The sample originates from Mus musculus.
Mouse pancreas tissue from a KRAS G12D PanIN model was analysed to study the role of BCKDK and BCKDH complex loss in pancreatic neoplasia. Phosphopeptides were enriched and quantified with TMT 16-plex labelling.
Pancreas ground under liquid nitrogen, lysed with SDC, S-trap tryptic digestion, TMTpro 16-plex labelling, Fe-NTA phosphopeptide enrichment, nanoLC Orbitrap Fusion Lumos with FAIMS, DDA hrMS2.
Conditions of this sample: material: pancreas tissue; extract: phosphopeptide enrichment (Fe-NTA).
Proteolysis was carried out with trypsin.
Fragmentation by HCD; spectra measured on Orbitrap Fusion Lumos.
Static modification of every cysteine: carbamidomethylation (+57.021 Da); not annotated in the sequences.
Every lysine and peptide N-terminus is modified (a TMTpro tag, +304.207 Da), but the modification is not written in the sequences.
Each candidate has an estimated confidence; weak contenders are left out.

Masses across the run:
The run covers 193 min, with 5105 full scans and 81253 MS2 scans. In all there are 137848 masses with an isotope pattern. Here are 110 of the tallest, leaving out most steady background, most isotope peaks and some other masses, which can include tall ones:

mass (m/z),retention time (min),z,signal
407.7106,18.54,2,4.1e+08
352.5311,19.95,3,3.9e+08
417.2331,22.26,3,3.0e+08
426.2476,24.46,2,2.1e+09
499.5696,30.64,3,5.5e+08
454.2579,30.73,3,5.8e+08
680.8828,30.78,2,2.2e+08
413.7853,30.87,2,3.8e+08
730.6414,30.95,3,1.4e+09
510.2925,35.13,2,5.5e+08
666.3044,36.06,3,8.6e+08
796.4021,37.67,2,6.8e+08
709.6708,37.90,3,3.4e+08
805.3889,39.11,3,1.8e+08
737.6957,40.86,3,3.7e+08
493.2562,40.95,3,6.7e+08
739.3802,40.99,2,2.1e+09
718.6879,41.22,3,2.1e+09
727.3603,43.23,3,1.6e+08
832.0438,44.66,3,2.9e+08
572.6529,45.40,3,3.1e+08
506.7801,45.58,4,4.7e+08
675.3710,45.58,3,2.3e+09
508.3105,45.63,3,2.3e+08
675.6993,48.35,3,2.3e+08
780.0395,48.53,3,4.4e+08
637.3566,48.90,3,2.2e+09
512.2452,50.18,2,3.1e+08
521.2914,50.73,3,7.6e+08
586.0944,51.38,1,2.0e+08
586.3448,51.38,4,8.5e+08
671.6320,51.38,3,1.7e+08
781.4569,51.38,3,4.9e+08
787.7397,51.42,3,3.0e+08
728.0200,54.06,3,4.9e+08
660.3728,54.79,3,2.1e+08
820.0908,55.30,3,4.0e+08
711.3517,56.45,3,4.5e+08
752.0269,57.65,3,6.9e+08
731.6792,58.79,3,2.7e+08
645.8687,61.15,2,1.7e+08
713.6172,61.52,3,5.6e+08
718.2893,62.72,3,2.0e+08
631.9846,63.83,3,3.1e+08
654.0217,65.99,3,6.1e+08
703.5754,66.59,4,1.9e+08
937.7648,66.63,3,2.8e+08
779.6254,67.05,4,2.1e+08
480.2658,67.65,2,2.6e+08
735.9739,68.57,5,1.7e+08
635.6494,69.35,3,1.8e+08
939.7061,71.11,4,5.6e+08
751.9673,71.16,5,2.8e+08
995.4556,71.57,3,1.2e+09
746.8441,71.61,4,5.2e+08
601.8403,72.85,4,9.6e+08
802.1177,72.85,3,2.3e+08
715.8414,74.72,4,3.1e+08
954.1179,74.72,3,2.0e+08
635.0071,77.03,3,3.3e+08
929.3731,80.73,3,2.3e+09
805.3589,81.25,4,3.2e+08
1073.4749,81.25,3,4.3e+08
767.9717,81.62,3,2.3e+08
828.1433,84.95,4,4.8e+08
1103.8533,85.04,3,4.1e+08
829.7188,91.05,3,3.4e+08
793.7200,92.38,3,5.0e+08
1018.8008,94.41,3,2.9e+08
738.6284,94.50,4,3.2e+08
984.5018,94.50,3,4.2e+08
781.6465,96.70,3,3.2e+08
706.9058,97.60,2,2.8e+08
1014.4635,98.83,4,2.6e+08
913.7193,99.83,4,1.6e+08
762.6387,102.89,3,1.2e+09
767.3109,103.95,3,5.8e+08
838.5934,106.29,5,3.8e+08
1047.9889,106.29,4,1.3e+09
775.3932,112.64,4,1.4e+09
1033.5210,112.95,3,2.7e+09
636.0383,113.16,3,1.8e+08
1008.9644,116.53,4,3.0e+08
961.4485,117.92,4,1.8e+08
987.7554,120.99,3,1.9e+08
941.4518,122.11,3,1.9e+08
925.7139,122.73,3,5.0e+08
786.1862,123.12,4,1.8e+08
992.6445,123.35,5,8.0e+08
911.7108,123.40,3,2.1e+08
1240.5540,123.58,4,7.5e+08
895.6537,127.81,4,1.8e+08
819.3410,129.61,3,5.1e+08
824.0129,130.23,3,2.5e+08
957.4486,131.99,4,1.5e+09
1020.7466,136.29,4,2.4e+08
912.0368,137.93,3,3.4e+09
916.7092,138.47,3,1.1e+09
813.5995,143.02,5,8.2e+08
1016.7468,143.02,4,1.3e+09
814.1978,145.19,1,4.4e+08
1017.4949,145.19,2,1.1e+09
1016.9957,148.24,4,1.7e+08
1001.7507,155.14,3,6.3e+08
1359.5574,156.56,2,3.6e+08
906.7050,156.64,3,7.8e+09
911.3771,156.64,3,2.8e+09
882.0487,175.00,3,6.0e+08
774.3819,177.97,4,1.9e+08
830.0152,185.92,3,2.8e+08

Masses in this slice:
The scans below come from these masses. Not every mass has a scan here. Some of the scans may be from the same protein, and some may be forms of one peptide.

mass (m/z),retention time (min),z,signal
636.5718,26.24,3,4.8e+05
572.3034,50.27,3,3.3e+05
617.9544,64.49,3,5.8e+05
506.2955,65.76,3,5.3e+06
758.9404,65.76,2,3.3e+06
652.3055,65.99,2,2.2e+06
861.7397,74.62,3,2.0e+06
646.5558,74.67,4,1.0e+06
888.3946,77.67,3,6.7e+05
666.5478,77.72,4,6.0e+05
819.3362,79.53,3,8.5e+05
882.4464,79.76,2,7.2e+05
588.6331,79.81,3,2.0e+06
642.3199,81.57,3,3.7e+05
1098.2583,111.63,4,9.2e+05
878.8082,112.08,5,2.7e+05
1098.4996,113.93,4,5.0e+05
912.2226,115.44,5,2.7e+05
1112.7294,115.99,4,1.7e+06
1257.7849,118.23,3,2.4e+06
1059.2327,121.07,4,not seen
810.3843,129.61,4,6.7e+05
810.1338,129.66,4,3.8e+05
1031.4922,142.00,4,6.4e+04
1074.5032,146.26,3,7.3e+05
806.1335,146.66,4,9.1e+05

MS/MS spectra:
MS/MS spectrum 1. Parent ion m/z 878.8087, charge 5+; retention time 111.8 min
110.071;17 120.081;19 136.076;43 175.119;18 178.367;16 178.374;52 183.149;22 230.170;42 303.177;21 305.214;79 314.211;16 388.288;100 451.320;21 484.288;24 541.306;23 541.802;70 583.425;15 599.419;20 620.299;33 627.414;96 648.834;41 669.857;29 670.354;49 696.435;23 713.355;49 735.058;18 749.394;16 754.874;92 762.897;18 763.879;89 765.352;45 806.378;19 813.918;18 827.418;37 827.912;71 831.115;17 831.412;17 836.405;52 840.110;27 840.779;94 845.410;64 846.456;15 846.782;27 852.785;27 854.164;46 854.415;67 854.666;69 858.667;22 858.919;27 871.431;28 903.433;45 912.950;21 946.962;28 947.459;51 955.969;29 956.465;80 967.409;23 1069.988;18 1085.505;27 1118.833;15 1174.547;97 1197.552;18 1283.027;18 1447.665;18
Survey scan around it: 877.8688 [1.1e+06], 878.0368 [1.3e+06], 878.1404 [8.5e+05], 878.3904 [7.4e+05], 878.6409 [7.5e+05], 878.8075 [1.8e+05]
Leading candidate: LQQENNHQETYPLSVS[+79.9663]PVENNHCLPSSPWQESTR (40%) / LQQENNHQETY[+79.9663]PLSVSPVENNHCLPSSPWQESTR (30%) / LQQENNHQETYPLS[+79.9663]VSPVENNHCLPSSPWQESTR (15%)
Source protein: Transcription factor ETV6 (Etv6, P97360)
Peak identities, assuming the first: 1174.547 [y10]; 754.874 [b10-18(2+)]; 763.879 [b10(2+)]; 305.214 [intact tag]; 845.410 [b11(2+)]; 836.405 [b11-18(2+)]; 713.355 [b9(2+)]; 903.433 [y7]; 136.076 [imm. Y]; 648.834 [b8(2+)]; 620.299 [y5]; 806.378 [y6]; 1447.665 [y12]; 175.119 [y1]; 110.071 [imm. H]

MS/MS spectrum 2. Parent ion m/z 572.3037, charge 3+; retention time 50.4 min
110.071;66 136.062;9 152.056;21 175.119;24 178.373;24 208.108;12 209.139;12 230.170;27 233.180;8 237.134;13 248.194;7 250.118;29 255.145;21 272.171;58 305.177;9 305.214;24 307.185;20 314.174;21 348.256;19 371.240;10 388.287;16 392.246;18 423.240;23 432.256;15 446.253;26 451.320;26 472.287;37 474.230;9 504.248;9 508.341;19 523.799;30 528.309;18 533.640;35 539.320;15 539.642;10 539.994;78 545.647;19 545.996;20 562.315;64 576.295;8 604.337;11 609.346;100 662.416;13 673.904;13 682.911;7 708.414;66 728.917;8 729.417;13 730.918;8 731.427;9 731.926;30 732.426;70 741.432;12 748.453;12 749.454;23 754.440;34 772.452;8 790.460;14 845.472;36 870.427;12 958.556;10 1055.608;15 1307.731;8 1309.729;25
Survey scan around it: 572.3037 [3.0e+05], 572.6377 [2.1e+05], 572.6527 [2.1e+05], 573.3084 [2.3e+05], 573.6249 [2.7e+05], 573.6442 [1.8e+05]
Leading candidate: SST[+79.9663]PLHVHTVPR (70%) / SS[+79.9663]TPLHVHTVPR (25%)
Source protein: Transcription factor ETV6 (Etv6, P97360)
Peak identities, assuming the first: 609.346 [y5]; 708.414 [y6]; 110.071 [imm. H]; 562.315 [b3-98]; 272.171 [y2]; 472.287 [y4]; 845.472 [y7]; 175.119 [y1]; 305.214 [intact tag]; 423.240 [y7(2+)]; 255.145 [y2-17]; 392.246 [b1]; 528.309 [y9(2+)]; 1055.608 [y9]; 237.134 [internal-HV]; 870.427 [b5]; 209.139 [internal-HV-28]; 958.556 [y8]; 371.240 [y3]; 539.642 [parent-98(3+)]; 504.248 [b6(2+)]; 305.177 [y5(2+)]; 772.452 [b5-98]

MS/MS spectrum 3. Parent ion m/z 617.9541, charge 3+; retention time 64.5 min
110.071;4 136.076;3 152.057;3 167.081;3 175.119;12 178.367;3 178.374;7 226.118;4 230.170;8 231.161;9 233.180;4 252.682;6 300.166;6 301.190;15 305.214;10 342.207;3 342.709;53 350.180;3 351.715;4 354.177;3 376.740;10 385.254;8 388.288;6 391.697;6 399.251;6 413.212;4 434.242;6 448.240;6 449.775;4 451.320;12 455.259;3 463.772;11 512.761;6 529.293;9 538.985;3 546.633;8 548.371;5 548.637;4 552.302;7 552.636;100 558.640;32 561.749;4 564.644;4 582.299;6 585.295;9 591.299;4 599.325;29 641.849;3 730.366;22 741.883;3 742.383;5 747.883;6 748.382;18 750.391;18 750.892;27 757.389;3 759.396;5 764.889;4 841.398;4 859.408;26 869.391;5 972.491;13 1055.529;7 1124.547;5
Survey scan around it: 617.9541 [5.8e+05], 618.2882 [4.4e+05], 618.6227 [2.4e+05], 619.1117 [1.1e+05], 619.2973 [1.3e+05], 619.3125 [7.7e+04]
Leading candidate: RAS[+79.9663]T[+79.9663]IEMPQQAR (99%)
Source protein: Phospholamban (Pln, P61014)
Peak identities: 599.325 [y5]; 859.408 [y7]; 730.366 [y6]; 301.190 [b3-98(2+)]; 972.491 [y8]; 175.119 [y1]; 305.214 [intact tag]; 585.295 [parent-98(3+)]; 231.161 [b1(2+)]; 1055.529 [y9-98]; 512.761 [b6-98(2+)]; 391.697 [b4-98(2+)]; 448.240 [b5-98(2+)]; 300.166 [y5(2+)]; 582.299 [y5-17]; 841.398 [y7-18]; 561.749 [b6(2+)]; 350.180 [b3(2+)]; 354.177 [internal-PQQ]

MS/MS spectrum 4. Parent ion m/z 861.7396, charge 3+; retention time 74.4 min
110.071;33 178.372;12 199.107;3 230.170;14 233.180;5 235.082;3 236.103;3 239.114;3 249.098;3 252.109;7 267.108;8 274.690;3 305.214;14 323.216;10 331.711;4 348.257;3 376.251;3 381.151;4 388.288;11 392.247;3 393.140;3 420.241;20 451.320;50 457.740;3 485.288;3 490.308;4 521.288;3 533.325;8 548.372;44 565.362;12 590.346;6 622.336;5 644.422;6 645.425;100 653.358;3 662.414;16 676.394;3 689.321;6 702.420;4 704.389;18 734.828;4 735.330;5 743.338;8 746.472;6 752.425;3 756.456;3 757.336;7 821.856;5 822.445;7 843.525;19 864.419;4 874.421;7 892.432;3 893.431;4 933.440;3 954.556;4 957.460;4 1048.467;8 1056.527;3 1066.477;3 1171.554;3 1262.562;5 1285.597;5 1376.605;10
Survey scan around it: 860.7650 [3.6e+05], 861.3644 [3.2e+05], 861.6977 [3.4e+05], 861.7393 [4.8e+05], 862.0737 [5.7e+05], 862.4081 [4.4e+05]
Leading candidate: DLGNCS[+79.9663]DVDNHEPTPPK (99%)
Source protein: G patch domain-containing protein 4 (Gpatch4, Q3TFK5)
Peak identities: 645.425 [y3]; 451.320 [y1]; 548.372 [y2]; 110.071 [imm. H]; 420.241 [b1]; 843.525 [y5]; 704.389 [b4]; 305.214 [intact tag]; 1376.605 [b10-98]; 323.216 [y3(2+)]; 267.108 [internal-HE]; 533.325 [b2]; 1048.467 [b7-98]; 757.336 [b11-98(2+)]; 252.109 [internal-NH]; 590.346 [b3]; 746.472 [y4]; 1262.562 [b9-98]; 821.856 [b12-98(2+)]; 381.151 [internal-NHE]; 954.556 [y6-18]; 864.419 [b5]; 239.114 [internal-HE-28]; 249.098 [internal-HE-18]; 933.440 [b6-98]; 676.394 [a4]; 274.690 [y2(2+)]; 199.107 [internal-PT]; 392.247 [a1]

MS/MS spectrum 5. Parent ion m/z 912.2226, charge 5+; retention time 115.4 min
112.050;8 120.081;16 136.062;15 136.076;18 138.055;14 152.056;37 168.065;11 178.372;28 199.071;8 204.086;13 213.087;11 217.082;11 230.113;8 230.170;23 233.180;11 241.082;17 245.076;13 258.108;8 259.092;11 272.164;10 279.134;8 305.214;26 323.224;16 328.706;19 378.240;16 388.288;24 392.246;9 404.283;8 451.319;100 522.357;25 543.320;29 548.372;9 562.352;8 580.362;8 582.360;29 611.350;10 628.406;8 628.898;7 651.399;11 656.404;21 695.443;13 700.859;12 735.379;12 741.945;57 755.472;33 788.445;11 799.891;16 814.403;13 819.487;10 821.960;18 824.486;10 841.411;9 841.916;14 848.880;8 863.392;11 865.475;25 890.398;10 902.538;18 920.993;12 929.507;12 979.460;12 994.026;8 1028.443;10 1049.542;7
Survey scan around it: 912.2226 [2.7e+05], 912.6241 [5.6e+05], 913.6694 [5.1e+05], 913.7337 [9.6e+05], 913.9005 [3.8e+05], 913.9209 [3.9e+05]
Leading candidate: THIVFAS[+79.9663]DNES[+79.9663]ETEETSTQEQSCPEKELMK (85%) / THIVFAS[+79.9663]DNESET[+79.9663]EETSTQEQSCPEKELMK (5%)
Source protein: Nucleolar protein 8 (Nol8, Q3UHX0)
Peak identities, assuming the first: 451.319 [y1]; 741.945 [y7(2+)]; 755.472 [b4]; 543.320 [b2]; 582.360 [y2]; 305.214 [intact tag]; 865.475 [y9(2+)]; 656.404 [b3]; 328.706 [b3(2+)]; 821.960 [y8(2+)]; 902.538 [b5]; 241.082 [internal-EE-18]; 120.081 [imm. F]; 378.240 [b4(2+)]; 695.443 [y3]; 920.993 [y10-17(2+)]; 700.859 [b10-98(2+)]; 929.507 [y10(2+)]; 788.445 [internal-PEKE]; 259.092 [internal-EE]; 824.486 [y4]; 272.164 [b2(2+)]; 1028.443 [b15-98(2+)]; 230.113 [internal-TQ]; 848.880 [b12-98(2+)]; 562.352 [internal-EK]; 994.026 [y11(2+)]; 628.406 [a3]; 258.108 [internal-QE]; 628.898 [y5(2+)]; 1049.542 [y12-17(2+)]

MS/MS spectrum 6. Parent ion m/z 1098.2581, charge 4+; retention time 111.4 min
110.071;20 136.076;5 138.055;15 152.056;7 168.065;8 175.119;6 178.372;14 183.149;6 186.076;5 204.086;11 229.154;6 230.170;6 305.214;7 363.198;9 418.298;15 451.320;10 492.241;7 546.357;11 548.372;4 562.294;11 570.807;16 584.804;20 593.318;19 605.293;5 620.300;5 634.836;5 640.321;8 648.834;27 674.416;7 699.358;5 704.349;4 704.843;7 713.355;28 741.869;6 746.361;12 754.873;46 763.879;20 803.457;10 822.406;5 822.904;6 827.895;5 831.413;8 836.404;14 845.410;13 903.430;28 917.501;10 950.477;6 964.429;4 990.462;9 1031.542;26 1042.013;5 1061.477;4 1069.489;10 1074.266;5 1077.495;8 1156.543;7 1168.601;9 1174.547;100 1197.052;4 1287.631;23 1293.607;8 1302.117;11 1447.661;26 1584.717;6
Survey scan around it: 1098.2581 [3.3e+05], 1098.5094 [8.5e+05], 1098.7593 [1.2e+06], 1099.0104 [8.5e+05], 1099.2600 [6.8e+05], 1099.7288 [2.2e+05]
Leading candidate: LQQENNHQETYPLSVS[+79.9663]PVENNHCLPSSPWQESTR (85%) / LQQENNHQETYPLS[+79.9663]VSPVENNHCLPSSPWQESTR (10%)
Source protein: Transcription factor ETV6 (Etv6, P97360)
Peak identities, assuming the first: 1174.547 [y10]; 754.873 [b10-18(2+)]; 903.430 [y7]; 713.355 [b9(2+)]; 648.834 [b8(2+)]; 1031.542 [b6]; 1447.661 [y12]; 1287.631 [y11]; 110.071 [imm. H]; 763.879 [b10(2+)]; 584.804 [b7(2+)]; 418.298 [b1]; 836.404 [b11-18(2+)]; 845.410 [b11(2+)]; 546.357 [b2]; 1302.117 [y23-98(2+)]; 1069.489 [y18(2+)]; 917.501 [b5]; 803.457 [b4]; 990.462 [y8]; 363.198 [y3]; 1168.601 [b7]; 640.321 [b8-17(2+)]; 1077.495 [y9]; 492.241 [y4]; 674.416 [b3]; 1156.543 [y10-18]; 704.843 [b9-17(2+)]; 305.214 [intact tag]; 175.119 [y1]; 950.477 [b13(2+)]; 1584.717 [y13]; 620.300 [y5]; 136.076 [imm. Y]; 704.349 [b9-18(2+)]; 1197.052 [y21-98(2+)]

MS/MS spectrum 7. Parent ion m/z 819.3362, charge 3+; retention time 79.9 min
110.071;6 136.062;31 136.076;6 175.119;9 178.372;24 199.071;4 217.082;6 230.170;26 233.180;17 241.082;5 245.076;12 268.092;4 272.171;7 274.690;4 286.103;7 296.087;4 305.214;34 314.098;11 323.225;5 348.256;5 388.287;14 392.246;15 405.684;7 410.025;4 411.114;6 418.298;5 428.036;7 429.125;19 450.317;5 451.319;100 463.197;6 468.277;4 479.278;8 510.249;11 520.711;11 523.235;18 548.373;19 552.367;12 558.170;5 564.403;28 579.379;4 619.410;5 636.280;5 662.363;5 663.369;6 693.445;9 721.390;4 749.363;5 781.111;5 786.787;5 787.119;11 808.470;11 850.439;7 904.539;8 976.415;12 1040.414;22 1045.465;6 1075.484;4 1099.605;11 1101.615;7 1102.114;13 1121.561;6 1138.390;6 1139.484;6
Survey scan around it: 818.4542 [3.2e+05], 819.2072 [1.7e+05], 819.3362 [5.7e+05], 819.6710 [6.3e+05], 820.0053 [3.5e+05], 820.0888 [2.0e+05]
Leading candidate: SSM[+15.9949]S[+79.9663]DDDVDS[+79.9663]EDELK (95%)
Source protein: Nucleolar protein 8 (Nol8, Q3UHX0)
Peak identities: 451.319 [y1]; 305.214 [intact tag]; 564.403 [y2]; 1040.414 [b7-98]; 392.246 [b1]; 808.470 [y4]; 693.445 [y3]; 479.278 [b2]; 1138.390 [b7]; 1139.484 [b8-98]; 1121.561 [y7-98]

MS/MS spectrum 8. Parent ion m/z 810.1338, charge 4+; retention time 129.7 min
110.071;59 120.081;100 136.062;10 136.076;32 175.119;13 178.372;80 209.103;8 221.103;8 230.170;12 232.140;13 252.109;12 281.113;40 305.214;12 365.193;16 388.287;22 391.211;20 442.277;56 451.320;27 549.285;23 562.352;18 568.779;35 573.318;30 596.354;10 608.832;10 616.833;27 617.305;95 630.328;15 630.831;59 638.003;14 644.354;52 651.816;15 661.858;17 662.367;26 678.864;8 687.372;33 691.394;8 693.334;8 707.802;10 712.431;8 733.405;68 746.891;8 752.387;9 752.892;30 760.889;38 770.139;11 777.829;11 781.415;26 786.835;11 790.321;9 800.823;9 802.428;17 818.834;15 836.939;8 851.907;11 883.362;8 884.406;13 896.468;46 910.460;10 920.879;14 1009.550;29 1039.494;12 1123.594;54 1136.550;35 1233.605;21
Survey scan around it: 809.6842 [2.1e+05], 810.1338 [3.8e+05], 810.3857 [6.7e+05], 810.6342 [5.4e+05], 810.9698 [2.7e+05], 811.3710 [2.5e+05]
Leading candidate: EDLAYLNHIMVSM[+15.9949]S[+79.9663]PPEEHAMPIGR (95%)
Source protein: Transcription factor ETV6 (Etv6, P97360)
Peak identities: 617.305 [y11(2+)]; 733.405 [b4]; 110.071 [imm. H]; 630.831 [b8(2+)]; 442.277 [y4]; 1123.594 [b7]; 644.354 [y6]; 896.468 [b5]; 568.779 [y10(2+)]; 1136.550 [y10]; 687.372 [b9(2+)]; 136.076 [imm. Y]; 752.892 [b10(2+)]; 573.318 [y5]; 1009.550 [b6]; 662.367 [b3]; 781.415 [y7]; 549.285 [b2]; 1233.605 [y11]; 391.211 [y7(2+)]; 802.428 [b11(2+)]; 365.193 [internal-LNH]; 651.816 [y12-98(2+)]; 232.140 [y2]; 175.119 [y1]; 1039.494 [y9]; 252.109 [internal-NH]; 305.214 [intact tag]; 910.460 [y8]; 678.864 [b9-17(2+)]; 836.939 [b12-18(2+)]; 209.103 [internal-HA]

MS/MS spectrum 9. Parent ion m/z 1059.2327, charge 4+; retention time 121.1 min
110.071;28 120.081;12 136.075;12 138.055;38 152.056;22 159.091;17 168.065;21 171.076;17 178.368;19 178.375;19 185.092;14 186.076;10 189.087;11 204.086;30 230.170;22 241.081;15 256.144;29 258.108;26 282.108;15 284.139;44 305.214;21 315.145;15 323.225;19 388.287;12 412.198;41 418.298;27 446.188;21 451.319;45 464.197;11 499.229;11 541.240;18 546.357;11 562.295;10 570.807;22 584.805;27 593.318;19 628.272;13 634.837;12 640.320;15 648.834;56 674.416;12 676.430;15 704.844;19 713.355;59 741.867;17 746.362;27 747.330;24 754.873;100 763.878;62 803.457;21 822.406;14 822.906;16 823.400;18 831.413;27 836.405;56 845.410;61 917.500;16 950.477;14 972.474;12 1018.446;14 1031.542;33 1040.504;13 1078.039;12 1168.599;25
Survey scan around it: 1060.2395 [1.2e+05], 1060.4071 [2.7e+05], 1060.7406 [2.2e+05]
Against scan 6, this peptide measures about 156.10 Da lighter. Recurring here: scan 6's b6, b7, b7(2+), b8(2+), b9(2+), b10(2+), b11(2+) and b13(2+). Shifted by that mass: that scan's y5 to 464.197 (y4 here), y7 to 747.330 (y6 here), y10 to 1018.446 (y9 here).
Leading candidate: LQQENNHQETYPLSVS[+79.9663]PVENNHCLPSSPWQEST (70%) / LQQENNHQETYPLS[+79.9663]VSPVENNHCLPSSPWQEST (20%)
Source protein: Transcription factor ETV6 (Etv6, P97360)
Peak identities, assuming the first: 754.873 [b10-18(2+)]; 763.878 [b10(2+)]; 845.410 [b11(2+)]; 713.355 [b9(2+)]; 648.834 [b8(2+)]; 836.405 [b11-18(2+)]; 284.139 [internal-PW]; 412.198 [internal-PWQ]; 1031.542 [b6]; 256.144 [internal-PW-28]; 110.071 [imm. H]; 584.805 [b7(2+)]; 418.298 [b1]; 258.108 [internal-QE]; 1168.599 [b7]; 747.330 [y6]; 446.188 [y4-18]; 305.214 [intact tag]; 803.457 [b4]; 704.844 [b9-17(2+)]; 541.240 [internal-PWQE]; 159.091 [imm. W]; 917.500 [b5]; 315.145 [internal-WQ]; 640.320 [b8-17(2+)]; 1018.446 [y9]; 185.092 [internal-PS]; 950.477 [b13(2+)]; 628.272 [internal-PWQES]; 674.416 [b3]; 1078.039 [b16-98(2+)]; 136.075 [imm. Y]; 546.357 [b2]; 189.087 [y2-18]; 499.229 [internal-SPWQ]; 464.197 [y4]

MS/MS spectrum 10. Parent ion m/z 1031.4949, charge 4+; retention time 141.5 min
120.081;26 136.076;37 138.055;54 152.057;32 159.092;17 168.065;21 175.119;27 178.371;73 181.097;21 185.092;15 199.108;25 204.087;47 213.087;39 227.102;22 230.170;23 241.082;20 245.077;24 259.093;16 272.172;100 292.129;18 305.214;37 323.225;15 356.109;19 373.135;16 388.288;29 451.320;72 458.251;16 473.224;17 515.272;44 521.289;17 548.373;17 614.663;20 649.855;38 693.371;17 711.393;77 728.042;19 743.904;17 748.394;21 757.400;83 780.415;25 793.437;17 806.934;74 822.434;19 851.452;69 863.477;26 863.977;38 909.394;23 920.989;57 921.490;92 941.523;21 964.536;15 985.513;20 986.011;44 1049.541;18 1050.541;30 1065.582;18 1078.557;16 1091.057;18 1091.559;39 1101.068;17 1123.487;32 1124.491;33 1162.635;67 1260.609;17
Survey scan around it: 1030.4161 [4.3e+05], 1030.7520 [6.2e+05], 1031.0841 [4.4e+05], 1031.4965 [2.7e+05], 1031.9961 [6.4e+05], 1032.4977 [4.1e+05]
Leading candidate: TDRLEHLESQVLDEQTYQEDEPTIAS[+79.9663]PVGWPR (99%)
Source protein: Transcription factor ETV6 (Etv6, P97360)
Peak identities: 272.172 [y2]; 921.490 [b13(2+) M+1]; 757.400 [b10(2+)]; 711.393 [y6]; 806.934 [b11(2+)]; 851.452 [y8-98]; 1162.635 [y11-98]; 920.989 [b13(2+)]; 986.011 [b14(2+) M+1]; 515.272 [y4]; 1091.559 [b16-17(2+)]; 863.977 [b12(2+) M+1]; 649.855 [b8(2+)]; 305.214 [intact tag]; 136.076 [imm. Y]; 175.119 [y1]; 863.477 [b12(2+)]; 199.108 [internal-PT]; 780.415 [y7-98]; 245.077 [internal-DE]; 227.102 [internal-EP]; 181.097 [internal-PT-18]; 748.394 [b10-18(2+)]; 985.513 [b14(2+)]; 292.129 [internal-YQ]; 1049.541 [b15(2+)]; 1065.582 [y10-98]; 1091.057 [b16-18(2+)]; 693.371 [b9(2+)]; 521.289 [b2]; 159.092 [imm. W]; 1260.609 [y11]; 373.135 [internal-DEQ]; 458.251 [y3]; 964.536 [y9-98]

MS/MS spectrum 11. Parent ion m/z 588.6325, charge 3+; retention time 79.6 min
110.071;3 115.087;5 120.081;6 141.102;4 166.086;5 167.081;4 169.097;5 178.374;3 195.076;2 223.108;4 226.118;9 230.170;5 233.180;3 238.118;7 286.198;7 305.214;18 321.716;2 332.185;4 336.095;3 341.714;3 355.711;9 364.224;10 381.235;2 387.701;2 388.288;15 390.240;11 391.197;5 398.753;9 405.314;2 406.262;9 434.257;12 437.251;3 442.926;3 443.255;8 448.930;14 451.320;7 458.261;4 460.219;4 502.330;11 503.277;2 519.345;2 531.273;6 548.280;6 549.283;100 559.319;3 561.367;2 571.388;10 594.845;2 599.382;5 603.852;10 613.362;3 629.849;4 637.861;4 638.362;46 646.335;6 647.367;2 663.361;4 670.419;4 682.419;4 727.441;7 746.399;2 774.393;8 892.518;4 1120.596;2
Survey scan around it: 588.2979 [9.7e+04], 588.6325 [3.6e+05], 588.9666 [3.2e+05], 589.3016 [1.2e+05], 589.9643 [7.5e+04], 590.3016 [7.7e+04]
Leading candidate: EDPQKS[+79.9663]PAGF (99%)
Source protein: Nucleolar protein 8 (Nol8, Q3UHX0)
Peak identities: 549.283 [b2]; 638.362 [b6-98(2+)]; 305.214 [intact tag]; 434.257 [b1]; 603.852 [b5(2+)]; 406.262 [a1]; 226.118 [internal-PQ]; 774.393 [b4]; 531.273 [b2-18]; 120.081 [imm. F]; 646.335 [b3]; 391.197 [y4]; 166.086 [y1]; 169.097 [internal-PA]; 892.518 [y6-98]; 141.102 [internal-PA-28]; 223.108 [y2]; 460.219 [y5-98]; 559.319 [y8-98(2+)]; 336.095 [internal-S[+79.9663]PA]; 746.399 [a4]; 594.845 [b5-18(2+)]; 561.367 [internal-QK]

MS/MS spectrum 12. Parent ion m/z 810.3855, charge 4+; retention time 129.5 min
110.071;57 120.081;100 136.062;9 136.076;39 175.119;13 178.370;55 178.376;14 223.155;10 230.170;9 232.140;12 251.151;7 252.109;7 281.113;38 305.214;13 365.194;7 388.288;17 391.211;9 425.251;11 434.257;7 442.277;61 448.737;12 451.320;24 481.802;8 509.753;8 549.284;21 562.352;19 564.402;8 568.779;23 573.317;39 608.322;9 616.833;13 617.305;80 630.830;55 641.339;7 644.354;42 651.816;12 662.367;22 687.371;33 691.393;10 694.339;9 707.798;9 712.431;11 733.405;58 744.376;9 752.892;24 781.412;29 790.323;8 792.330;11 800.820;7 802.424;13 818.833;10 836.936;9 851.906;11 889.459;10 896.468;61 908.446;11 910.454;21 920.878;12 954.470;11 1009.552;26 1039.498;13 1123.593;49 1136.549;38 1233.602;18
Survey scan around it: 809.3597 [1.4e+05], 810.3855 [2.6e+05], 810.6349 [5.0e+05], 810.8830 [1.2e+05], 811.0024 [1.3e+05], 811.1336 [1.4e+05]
Leading candidate: EDLAYLNHIMVSM[+15.9949]S[+79.9663]PPEEHAMPIGR with an M+1 precursor (90%) / EDLAYLNHIMVS[+79.9663]M[+15.9949]SPPEEHAMPIGR with an M+1 precursor (5%)
Source protein: Transcription factor ETV6 (Etv6, P97360)
Peak identities, assuming the first: 617.305 [y11(2+)]; 442.277 [y4]; 896.468 [b5]; 733.405 [b4]; 110.071 [imm. H]; 630.830 [b8(2+)]; 1123.593 [b7]; 644.354 [y6]; 573.317 [y5]; 136.076 [imm. Y]; 1136.549 [y10]; 687.371 [b9(2+)]; 781.412 [y7]; 1009.552 [b6]; 752.892 [b10(2+)]; 568.779 [y10(2+)]; 662.367 [b3]; 910.454 [y8]; 549.284 [b2]; 1233.602 [y11]; 305.214 [intact tag]; 175.119 [y1]; 1039.498 [y9]; 802.424 [b11(2+)]; 232.140 [y2]; 651.816 [y12-98(2+)]; 425.251 [y4-17]; 223.155 [internal-HI-28]; 836.936 [b12-18(2+)]; 744.376 [b10-17(2+)]; 391.211 [y7(2+)]; 252.109 [internal-NH]; 251.151 [internal-HI]; 434.257 [b1]; 365.194 [internal-LNH]

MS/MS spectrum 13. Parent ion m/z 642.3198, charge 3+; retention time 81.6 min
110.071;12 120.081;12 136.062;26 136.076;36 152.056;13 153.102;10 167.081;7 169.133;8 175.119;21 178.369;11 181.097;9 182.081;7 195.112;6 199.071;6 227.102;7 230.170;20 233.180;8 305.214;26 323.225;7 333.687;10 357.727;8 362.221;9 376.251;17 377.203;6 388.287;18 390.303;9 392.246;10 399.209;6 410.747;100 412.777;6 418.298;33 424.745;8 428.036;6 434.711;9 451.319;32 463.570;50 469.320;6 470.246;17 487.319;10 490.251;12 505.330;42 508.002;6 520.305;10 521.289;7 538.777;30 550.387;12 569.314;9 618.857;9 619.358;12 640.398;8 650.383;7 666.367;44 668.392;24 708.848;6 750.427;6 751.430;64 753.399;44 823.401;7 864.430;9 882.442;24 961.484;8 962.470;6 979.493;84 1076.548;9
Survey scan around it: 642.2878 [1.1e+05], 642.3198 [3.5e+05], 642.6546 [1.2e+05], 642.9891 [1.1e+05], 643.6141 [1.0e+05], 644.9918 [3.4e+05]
Leading candidate: ISYT[+79.9663]PPESPVASHR (99%)
Source protein: Transcription factor ETV6 (Etv6, P97360)
Peak identities: 979.493 [y9]; 751.430 [b4-98]; 666.367 [y6]; 753.399 [y7]; 505.330 [b2]; 136.076 [imm. Y]; 418.298 [b1]; 538.777 [y10(2+)]; 305.214 [intact tag]; 668.392 [b3]; 882.442 [y8]; 175.119 [y1]; 470.246 [y4]; 110.071 [imm. H]; 490.251 [y9(2+)]; 333.687 [y6(2+)]; 487.319 [b2-18]; 864.430 [y8-18]; 569.314 [y5]; 390.303 [a1]; 1076.548 [y10]; 640.398 [a3]; 961.484 [y9-18]; 227.102 [internal-PE]; 650.383 [b3-18]; 399.209 [y3]; 962.470 [y9-17]; 195.112 [internal-PP]; 377.203 [y7(2+)]

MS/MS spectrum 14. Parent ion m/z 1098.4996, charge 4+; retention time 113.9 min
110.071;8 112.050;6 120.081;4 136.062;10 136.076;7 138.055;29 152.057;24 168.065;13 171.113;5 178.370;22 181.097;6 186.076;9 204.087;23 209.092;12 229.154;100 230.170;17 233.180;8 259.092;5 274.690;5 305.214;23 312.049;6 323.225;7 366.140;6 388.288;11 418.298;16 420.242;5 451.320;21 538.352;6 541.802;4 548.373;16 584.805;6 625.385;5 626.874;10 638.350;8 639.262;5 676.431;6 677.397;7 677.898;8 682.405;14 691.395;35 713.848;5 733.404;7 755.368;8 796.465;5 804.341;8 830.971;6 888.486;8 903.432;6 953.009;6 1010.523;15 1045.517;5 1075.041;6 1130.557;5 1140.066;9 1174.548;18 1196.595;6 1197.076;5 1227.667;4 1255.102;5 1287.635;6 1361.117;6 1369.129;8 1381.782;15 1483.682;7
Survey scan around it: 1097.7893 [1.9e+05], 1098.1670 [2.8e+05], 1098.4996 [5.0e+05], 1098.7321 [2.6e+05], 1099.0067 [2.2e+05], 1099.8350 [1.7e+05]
Leading candidate: LQQENNHQ[+0.9840]ET[+79.9663]YPLSVSPVENNHCLPSSPWQESTR (20%) / LQQENN[+0.9840]HQET[+79.9663]YPLSVSPVENNHCLPSSPWQESTR (10%) / LQQEN[+0.9840]NHQET[+79.9663]YPLSVSPVENNHCLPSSPWQESTR (10%)
Source protein: Transcription factor ETV6 (Etv6, P97360), if the peptide is right
Peak identities, assuming the first: 305.214 [intact tag]; 1174.548 [y10]; 418.298 [b1]; 755.368 [b10-98(2+)]; 110.071 [imm. H]; 136.076 [imm. Y]; 584.805 [b7(2+)]; 1287.635 [y11]; 903.432 [y7]; 713.848 [b9(2+)]

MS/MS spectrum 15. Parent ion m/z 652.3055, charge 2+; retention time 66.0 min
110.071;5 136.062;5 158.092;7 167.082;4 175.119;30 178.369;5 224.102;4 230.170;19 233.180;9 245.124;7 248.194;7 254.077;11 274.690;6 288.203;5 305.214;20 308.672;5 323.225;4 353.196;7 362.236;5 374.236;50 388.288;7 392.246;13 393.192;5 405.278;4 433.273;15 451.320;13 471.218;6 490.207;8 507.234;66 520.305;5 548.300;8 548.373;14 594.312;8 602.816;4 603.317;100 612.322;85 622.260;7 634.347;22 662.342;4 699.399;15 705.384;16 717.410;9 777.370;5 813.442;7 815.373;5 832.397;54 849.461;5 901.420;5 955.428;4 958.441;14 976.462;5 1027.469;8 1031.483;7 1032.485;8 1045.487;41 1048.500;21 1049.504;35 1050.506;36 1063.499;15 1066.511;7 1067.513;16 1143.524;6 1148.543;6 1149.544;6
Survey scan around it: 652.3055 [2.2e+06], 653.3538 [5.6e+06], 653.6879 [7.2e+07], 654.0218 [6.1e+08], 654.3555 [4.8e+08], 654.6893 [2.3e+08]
Leading candidate: S[+79.9663]PLDNMSR (99%)
Source protein: Transcription factor ETV6 (Etv6, P97360)
Peak identities: 603.317 [parent-98(2+)]; 507.234 [y4]; 832.397 [y7]; 175.119 [y1]; 305.214 [intact tag]; 699.399 [b4-98]; 490.207 [y4-17]; 813.442 [b5-98]; 245.124 [y2-17]; 622.260 [y5]; 158.092 [y1-17]; 393.192 [y3]; 815.373 [y7-17]

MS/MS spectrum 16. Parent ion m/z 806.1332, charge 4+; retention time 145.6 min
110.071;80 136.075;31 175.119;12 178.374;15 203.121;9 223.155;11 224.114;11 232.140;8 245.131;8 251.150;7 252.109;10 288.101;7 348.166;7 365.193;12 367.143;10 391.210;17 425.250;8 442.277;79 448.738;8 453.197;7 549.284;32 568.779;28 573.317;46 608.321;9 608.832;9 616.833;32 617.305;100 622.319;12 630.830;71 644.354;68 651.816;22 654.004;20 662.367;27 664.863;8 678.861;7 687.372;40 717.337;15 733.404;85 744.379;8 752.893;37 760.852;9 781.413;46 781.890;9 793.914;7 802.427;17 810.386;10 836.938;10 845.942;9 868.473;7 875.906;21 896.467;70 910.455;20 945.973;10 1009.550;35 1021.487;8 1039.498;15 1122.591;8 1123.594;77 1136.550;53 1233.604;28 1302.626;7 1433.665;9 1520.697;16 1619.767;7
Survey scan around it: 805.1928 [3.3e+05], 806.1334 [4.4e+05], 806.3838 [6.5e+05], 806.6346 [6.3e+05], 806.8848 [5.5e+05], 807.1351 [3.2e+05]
Compared with scan 8, the neutral mass is about 16.00 Da lighter. Shared peaks include scan 8's y7, y7(2+), y8, y9, y10, y10(2+), y11 and y11(2+).
Leading candidate: EDLAYLNHIMVSMS[+79.9663]PPEEHAMPIGR (99%)
Source protein: Transcription factor ETV6 (Etv6, P97360)
Peak identities: 617.305 [y11(2+)]; 733.404 [b4]; 110.071 [imm. H]; 442.277 [y4]; 1123.594 [b7]; 630.830 [b8(2+)]; 896.467 [b5]; 644.354 [y6]; 1136.550 [y10]; 781.413 [y7]; 573.317 [y5]; 687.372 [b9(2+)]; 752.893 [b10(2+)]; 1009.550 [b6]; 549.284 [b2]; 136.075 [imm. Y]; 1233.604 [y11]; 568.779 [y10(2+)]; 662.367 [b3]; 651.816 [y12-98(2+)]; 875.906 [y16-98(2+)]; 910.455 [y8]; 802.427 [b11(2+)]; 391.210 [y7(2+)]; 1520.697 [y14-98]; 717.337 [y13-98(2+)]; 1039.498 [y9]; 365.193 [internal-LNH]; 622.319 [b8-17(2+)]; 175.119 [y1]; 223.155 [internal-HI-28]; 224.114 [internal-NH-28]; 252.109 [internal-NH]; 945.973 [b14-98(2+)]; 810.386 [y15-98(2+)]; 836.938 [b12-18(2+)]; 760.852 [y14-98(2+)]; 1433.665 [y13-98]; 845.942 [b12(2+)]; 245.131 [internal-IM]; 425.250 [y4-17]; 744.379 [b10-17(2+)]; 232.140 [y2]; 1021.487 [y9-18]; 251.150 [internal-HI]; 1619.767 [y15-98]; 868.473 [a5]; 793.914 [b11-17(2+)]; 453.197 [internal-PPEE]; 1302.626 [y12-98]; 678.861 [b9-17(2+)]

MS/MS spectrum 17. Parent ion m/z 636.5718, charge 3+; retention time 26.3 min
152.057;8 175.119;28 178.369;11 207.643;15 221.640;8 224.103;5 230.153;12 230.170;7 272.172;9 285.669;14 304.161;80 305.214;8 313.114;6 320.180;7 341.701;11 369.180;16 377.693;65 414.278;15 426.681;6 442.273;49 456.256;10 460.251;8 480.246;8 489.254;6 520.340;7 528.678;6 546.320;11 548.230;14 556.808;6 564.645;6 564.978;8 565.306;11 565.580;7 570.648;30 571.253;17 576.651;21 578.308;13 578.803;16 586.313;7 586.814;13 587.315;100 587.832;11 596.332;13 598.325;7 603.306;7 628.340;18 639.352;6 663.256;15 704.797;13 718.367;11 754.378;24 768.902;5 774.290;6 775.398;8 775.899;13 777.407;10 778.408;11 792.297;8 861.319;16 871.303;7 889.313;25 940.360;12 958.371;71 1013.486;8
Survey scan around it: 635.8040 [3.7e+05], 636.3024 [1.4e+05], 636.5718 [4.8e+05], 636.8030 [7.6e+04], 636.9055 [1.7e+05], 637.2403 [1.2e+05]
Leading candidate: HQS[+79.9663]DPS[+79.9663]EDEDER (99%)
Source protein: Serine/threonine-protein kinase Sgk3 (Sgk3, Q9ERE3)
Peak identities: 304.161 [y2]; 958.371 [y8-98]; 377.693 [b4-98(2+)]; 442.273 [b1]; 175.119 [y1]; 754.378 [b4-98]; 861.319 [y7-98]; 414.278 [a1]; 663.256 [y5]; 285.669 [b2(2+)]; 548.230 [y4]; 305.214 [intact tag]; 792.297 [y6]; 221.640 [b1(2+)]; 320.180 [b3-98(2+)]; 774.290 [y6-18]; 528.678 [y8(2+)]; 639.352 [b3-98]; 426.681 [b4(2+)]

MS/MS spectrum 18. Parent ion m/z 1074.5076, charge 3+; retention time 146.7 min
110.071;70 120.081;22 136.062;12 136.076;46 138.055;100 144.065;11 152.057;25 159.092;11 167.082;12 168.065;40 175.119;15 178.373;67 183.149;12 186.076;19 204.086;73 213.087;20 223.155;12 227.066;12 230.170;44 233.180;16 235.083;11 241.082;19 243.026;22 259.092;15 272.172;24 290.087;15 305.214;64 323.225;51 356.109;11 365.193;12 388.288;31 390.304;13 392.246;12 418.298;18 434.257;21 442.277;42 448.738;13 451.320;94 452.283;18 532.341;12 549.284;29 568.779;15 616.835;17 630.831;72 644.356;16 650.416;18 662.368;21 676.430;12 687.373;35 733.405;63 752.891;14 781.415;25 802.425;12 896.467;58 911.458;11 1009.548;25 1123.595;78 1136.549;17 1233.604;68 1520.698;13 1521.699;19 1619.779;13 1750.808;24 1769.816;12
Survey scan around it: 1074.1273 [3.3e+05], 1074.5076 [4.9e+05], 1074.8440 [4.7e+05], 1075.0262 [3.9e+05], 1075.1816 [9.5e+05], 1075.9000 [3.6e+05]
Same neutral mass as scan 16, at another charge. The peaks in common include scan 16's b11(2+), y1, y4, y6, y7, y10, y10(2+) and y11.
Leading candidate: EDLAYLNHIMVSMS[+79.9663]PPEEHAMPIGR (95%)
Source protein: Transcription factor ETV6 (Etv6, P97360)
Peak identities: 1123.595 [b7]; 630.831 [b8(2+)]; 110.071 [imm. H]; 1233.604 [y11]; 305.214 [intact tag]; 733.405 [b4]; 896.467 [b5]; 136.076 [imm. Y]; 442.277 [y4]; 687.373 [b9(2+)]; 549.284 [b2]; 1009.548 [b6]; 781.415 [y7]; 1750.808 [y16-98]; 434.257 [b1]; 662.368 [b3]; 1521.699 [y14-98 M+1]; 241.082 [internal-EE-18]; 1136.549 [y10]; 644.356 [y6]; 568.779 [y10(2+)]; 175.119 [y1]; 259.092 [internal-EE]; 752.891 [b10(2+)]; 1619.779 [y15-98]; 1520.698 [y14-98]; 365.193 [internal-LNH]; 802.425 [b11(2+)]; 911.458 [b13(2+)]

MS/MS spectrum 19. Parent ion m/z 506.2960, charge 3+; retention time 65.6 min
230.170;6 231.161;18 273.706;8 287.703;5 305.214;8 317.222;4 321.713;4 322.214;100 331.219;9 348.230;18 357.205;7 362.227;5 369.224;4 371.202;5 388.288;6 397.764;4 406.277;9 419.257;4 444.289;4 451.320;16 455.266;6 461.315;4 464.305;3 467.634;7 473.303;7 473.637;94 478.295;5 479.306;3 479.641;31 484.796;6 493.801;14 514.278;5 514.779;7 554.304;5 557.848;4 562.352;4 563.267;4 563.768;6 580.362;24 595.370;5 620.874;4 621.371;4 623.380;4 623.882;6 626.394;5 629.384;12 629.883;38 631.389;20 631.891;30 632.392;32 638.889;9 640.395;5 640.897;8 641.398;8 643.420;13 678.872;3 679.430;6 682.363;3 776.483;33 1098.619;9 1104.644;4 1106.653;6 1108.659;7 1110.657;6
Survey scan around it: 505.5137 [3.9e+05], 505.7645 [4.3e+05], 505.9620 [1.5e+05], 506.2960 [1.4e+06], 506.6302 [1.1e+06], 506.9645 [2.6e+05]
Leading candidate: RLS[+79.9663]PVEK (99%)
Source protein: Transcription factor ETV6 (Etv6, P97360)
Peak identities: 322.214 [b3-98(2+)]; 473.637 [parent-98(3+)]; 776.483 [y4]; 580.362 [y2]; 231.161 [b1(2+)]; 451.320 [y1]; 643.420 [b3-98]; 305.214 [intact tag]; 484.796 [b6-98(2+)]; 679.430 [y3]; 287.703 [b2(2+)]; 371.202 [b3(2+)]; 562.352 [y2-18]; 461.315 [b1]

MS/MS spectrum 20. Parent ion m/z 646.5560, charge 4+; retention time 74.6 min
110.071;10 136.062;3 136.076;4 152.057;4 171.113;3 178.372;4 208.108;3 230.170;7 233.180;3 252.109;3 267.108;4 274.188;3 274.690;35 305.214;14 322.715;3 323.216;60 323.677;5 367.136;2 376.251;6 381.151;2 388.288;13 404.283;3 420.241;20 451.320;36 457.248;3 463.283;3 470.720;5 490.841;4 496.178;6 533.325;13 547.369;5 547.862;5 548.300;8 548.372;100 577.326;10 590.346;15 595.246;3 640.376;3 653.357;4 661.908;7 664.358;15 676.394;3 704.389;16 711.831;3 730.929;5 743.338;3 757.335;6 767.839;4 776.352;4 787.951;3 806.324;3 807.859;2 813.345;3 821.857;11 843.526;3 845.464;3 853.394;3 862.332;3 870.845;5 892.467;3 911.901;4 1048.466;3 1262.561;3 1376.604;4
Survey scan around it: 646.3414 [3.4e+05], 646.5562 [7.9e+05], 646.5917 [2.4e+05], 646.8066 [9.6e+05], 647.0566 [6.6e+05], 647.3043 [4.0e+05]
The same neutral mass as scan 4, in a different charge state and at about the same time. The peaks in common include scan 4's b2, b3, b4, y1, y2, y2(2+), y3(2+) and y5.
Leading candidate: DLGNCS[+79.9663]DVDNHEPTPPK (99%)
Source protein: G patch domain-containing protein 4 (Gpatch4, Q3TFK5)
Peak identities: 548.372 [y2]; 323.216 [y3(2+)]; 451.320 [y1]; 274.690 [y2(2+)]; 420.241 [b1]; 704.389 [b4]; 590.346 [b3]; 305.214 [intact tag]; 533.325 [b2]; 821.857 [b12-98(2+)]; 110.071 [imm. H]; 496.178 [internal-DNHE]; 757.335 [b11-98(2+)]; 870.845 [b12(2+)]; 267.108 [internal-HE]; 1376.604 [b10-98]; 843.526 [y5]; 1048.466 [b7-98]; 862.332 [b12-17(2+)]; 806.324 [b11(2+)]; 1262.561 [b9-98]; 676.394 [a4]; 171.113 [internal-LG]; 252.109 [internal-NH]; 367.136 [internal-DNH]; 381.151 [internal-NHE]

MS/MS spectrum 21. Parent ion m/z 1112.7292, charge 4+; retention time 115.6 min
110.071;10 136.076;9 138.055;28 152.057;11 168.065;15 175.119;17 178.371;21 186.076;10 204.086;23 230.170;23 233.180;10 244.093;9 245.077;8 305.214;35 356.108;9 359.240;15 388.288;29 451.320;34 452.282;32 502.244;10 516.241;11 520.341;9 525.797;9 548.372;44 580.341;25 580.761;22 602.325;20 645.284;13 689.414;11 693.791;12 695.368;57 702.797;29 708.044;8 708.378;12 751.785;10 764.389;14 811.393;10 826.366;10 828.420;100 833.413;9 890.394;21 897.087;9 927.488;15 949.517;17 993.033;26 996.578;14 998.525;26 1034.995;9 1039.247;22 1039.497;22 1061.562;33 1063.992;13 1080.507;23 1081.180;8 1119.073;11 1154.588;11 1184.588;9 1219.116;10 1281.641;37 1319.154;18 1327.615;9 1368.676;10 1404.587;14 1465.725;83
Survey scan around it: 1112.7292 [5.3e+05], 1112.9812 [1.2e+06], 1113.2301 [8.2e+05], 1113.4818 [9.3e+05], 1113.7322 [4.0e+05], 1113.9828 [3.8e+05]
Leading candidate: FQDS[+79.9663]S[+79.9663]S[+79.9663]EEEDIAEEADHSKPSPGEAVPENEAIR (95%)
Source protein: Nucleolar protein 8 (Nol8, Q3UHX0)
Peak identities: 828.420 [y7]; 1465.725 [y14]; 695.368 [b3]; 1281.641 [y12]; 305.214 [intact tag]; 1061.562 [y17(2+)]; 452.282 [b1]; 998.525 [y9]; 993.033 [y16(2+)]; 580.341 [b2]; 602.325 [y5]; 1319.154 [y22(2+)]; 949.517 [y15(2+)]; 175.119 [y1]; 359.240 [y3]; 927.488 [y8]; 764.389 [b4-98]; 708.378 [y17(3+) M+1]; 1154.588 [y19(2+)]; 1119.073 [y18(2+)]; 110.071 [imm. H]; 1219.116 [y20(2+)]; 1368.676 [y13]; 811.393 [y7-17]; 244.093 [internal-QD]; 1184.588 [y11]; 520.341 [internal-SK]; 245.077 [internal-ED]; 708.044 [y17(3+)]

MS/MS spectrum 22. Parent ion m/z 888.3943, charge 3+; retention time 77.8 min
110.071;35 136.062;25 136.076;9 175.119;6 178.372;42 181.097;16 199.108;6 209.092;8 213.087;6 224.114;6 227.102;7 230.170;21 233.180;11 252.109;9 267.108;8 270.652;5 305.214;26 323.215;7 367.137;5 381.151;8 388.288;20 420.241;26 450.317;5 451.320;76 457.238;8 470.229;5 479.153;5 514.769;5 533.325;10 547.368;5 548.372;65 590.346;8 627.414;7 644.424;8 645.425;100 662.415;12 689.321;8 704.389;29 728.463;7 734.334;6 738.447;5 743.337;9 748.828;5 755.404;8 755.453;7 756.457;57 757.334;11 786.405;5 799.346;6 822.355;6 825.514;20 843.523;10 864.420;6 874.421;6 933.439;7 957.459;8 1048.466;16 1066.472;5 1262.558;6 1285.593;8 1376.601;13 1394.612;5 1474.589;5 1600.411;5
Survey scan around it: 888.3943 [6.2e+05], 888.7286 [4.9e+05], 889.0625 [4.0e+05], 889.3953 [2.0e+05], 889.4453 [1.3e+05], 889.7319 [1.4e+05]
Against scan 4, this peptide measures about 79.96 Da heavier. Recurring here: that scan's b2, b3, b4, b5, y1, y2, y3 and y3(2+).
Leading candidate: DLGNCS[+79.9663]DVDNHEPT[+79.9663]PPK (99%)
Source protein: G patch domain-containing protein 4 (Gpatch4, Q3TFK5)
Peak identities: 645.425 [y3]; 451.320 [y1]; 548.372 [y2]; 110.071 [imm. H]; 704.389 [b4]; 420.241 [b1]; 305.214 [intact tag]; 825.514 [y5-98]; 1048.466 [b7-98]; 1376.601 [b10-98]; 757.334 [b11-98(2+)]; 533.325 [b2]; 252.109 [internal-NH]; 267.108 [internal-HE]; 209.092 [internal-EP-18]; 590.346 [b3]; 381.151 [internal-NHE]; 728.463 [y4-98]; 323.215 [y3(2+)]; 933.439 [b6-98]; 227.102 [internal-EP]; 627.414 [y3-18]; 1262.558 [b9-98]; 224.114 [internal-NH-28]; 864.420 [b5]; 199.108 [internal-EP-28]; 367.137 [internal-DNH]; 1474.589 [b10]

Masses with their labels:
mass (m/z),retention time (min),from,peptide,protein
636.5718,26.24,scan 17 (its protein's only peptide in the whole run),HQS[+79.9663]DPS[+79.9663]EDEDER,Sgk3 (rests on one peptide)
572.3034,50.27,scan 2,SST[+79.9663]PLHVHTVPR (site uncertain),Etv6
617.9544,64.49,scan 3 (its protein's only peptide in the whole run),RAS[+79.9663]T[+79.9663]IEMPQQAR,Pln (rests on one peptide)
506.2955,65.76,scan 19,RLS[+79.9663]PVEK,Etv6
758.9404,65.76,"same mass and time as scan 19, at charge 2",RLS[+79.9663]PVEK,Etv6
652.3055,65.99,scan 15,S[+79.9663]PLDNMSR,Etv6
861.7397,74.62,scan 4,DLGNCS[+79.9663]DVDNHEPTPPK,Gpatch4
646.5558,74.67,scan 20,DLGNCS[+79.9663]DVDNHEPTPPK,Gpatch4
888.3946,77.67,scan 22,DLGNCS[+79.9663]DVDNHEPT[+79.9663]PPK,Gpatch4
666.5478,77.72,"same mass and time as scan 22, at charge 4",DLGNCS[+79.9663]DVDNHEPT[+79.9663]PPK,Gpatch4
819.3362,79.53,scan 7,SSM[+15.9949]S[+79.9663]DDDVDS[+79.9663]EDELK,Nol8
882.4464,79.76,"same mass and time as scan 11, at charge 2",EDPQKS[+79.9663]PAGF,Nol8
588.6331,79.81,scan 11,EDPQKS[+79.9663]PAGF,Nol8
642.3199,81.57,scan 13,ISYT[+79.9663]PPESPVASHR,Etv6
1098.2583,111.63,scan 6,LQQENNHQETYPLSVS[+79.9663]PVENNHCLPSSPWQESTR (site uncertain),Etv6
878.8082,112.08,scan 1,LQQENNHQETYPLSVS[+79.9663]PVENNHCLPSSPWQESTR (site uncertain),Etv6
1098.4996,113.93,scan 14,LQQENNHQ[+0.9840]ET[+79.9663]YPLSVSPVENNHCLPSSPWQESTR (only a guess),"Etv6, if the peptide is right"
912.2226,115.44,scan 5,THIVFAS[+79.9663]DNES[+79.9663]ETEETSTQEQSCPEKELMK (site uncertain),Nol8
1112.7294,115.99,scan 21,FQDS[+79.9663]S[+79.9663]S[+79.9663]EEEDIAEEADHSKPSPGEAVPENEAIR,Nol8
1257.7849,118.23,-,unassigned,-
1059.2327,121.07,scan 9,LQQENNHQETYPLSVS[+79.9663]PVENNHCLPSSPWQEST (site uncertain),Etv6
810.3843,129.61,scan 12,EDLAYLNHIMVSM[+15.9949]S[+79.9663]PPEEHAMPIGR with an M+1 precursor (site uncertain),Etv6
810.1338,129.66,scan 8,EDLAYLNHIMVSM[+15.9949]S[+79.9663]PPEEHAMPIGR,Etv6
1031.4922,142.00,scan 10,TDRLEHLESQVLDEQTYQEDEPTIAS[+79.9663]PVGWPR,Etv6
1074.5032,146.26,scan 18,EDLAYLNHIMVSMS[+79.9663]PPEEHAMPIGR,Etv6
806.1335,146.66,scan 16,EDLAYLNHIMVSMS[+79.9663]PPEEHAMPIGR,Etv6

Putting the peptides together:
- Scans 1, 2, 6, 8, 9, 10, 12, 13, 15, 16, 18 and 19: 8 peptides of Transcription factor ETV6 (Etv6, P97360). These scans cover residues 15-40, 205-219, 225-258, 306-330 and 427-458 of its 485 residues. Scan 14 may belong here too.
- Scans 5, 7, 11 and 21: 4 peptides of Nucleolar protein 8 (Nol8, Q3UHX0). These scans cover residues 297-311, 711-720, 777-806 and 1060-1092 of its 1147 residues.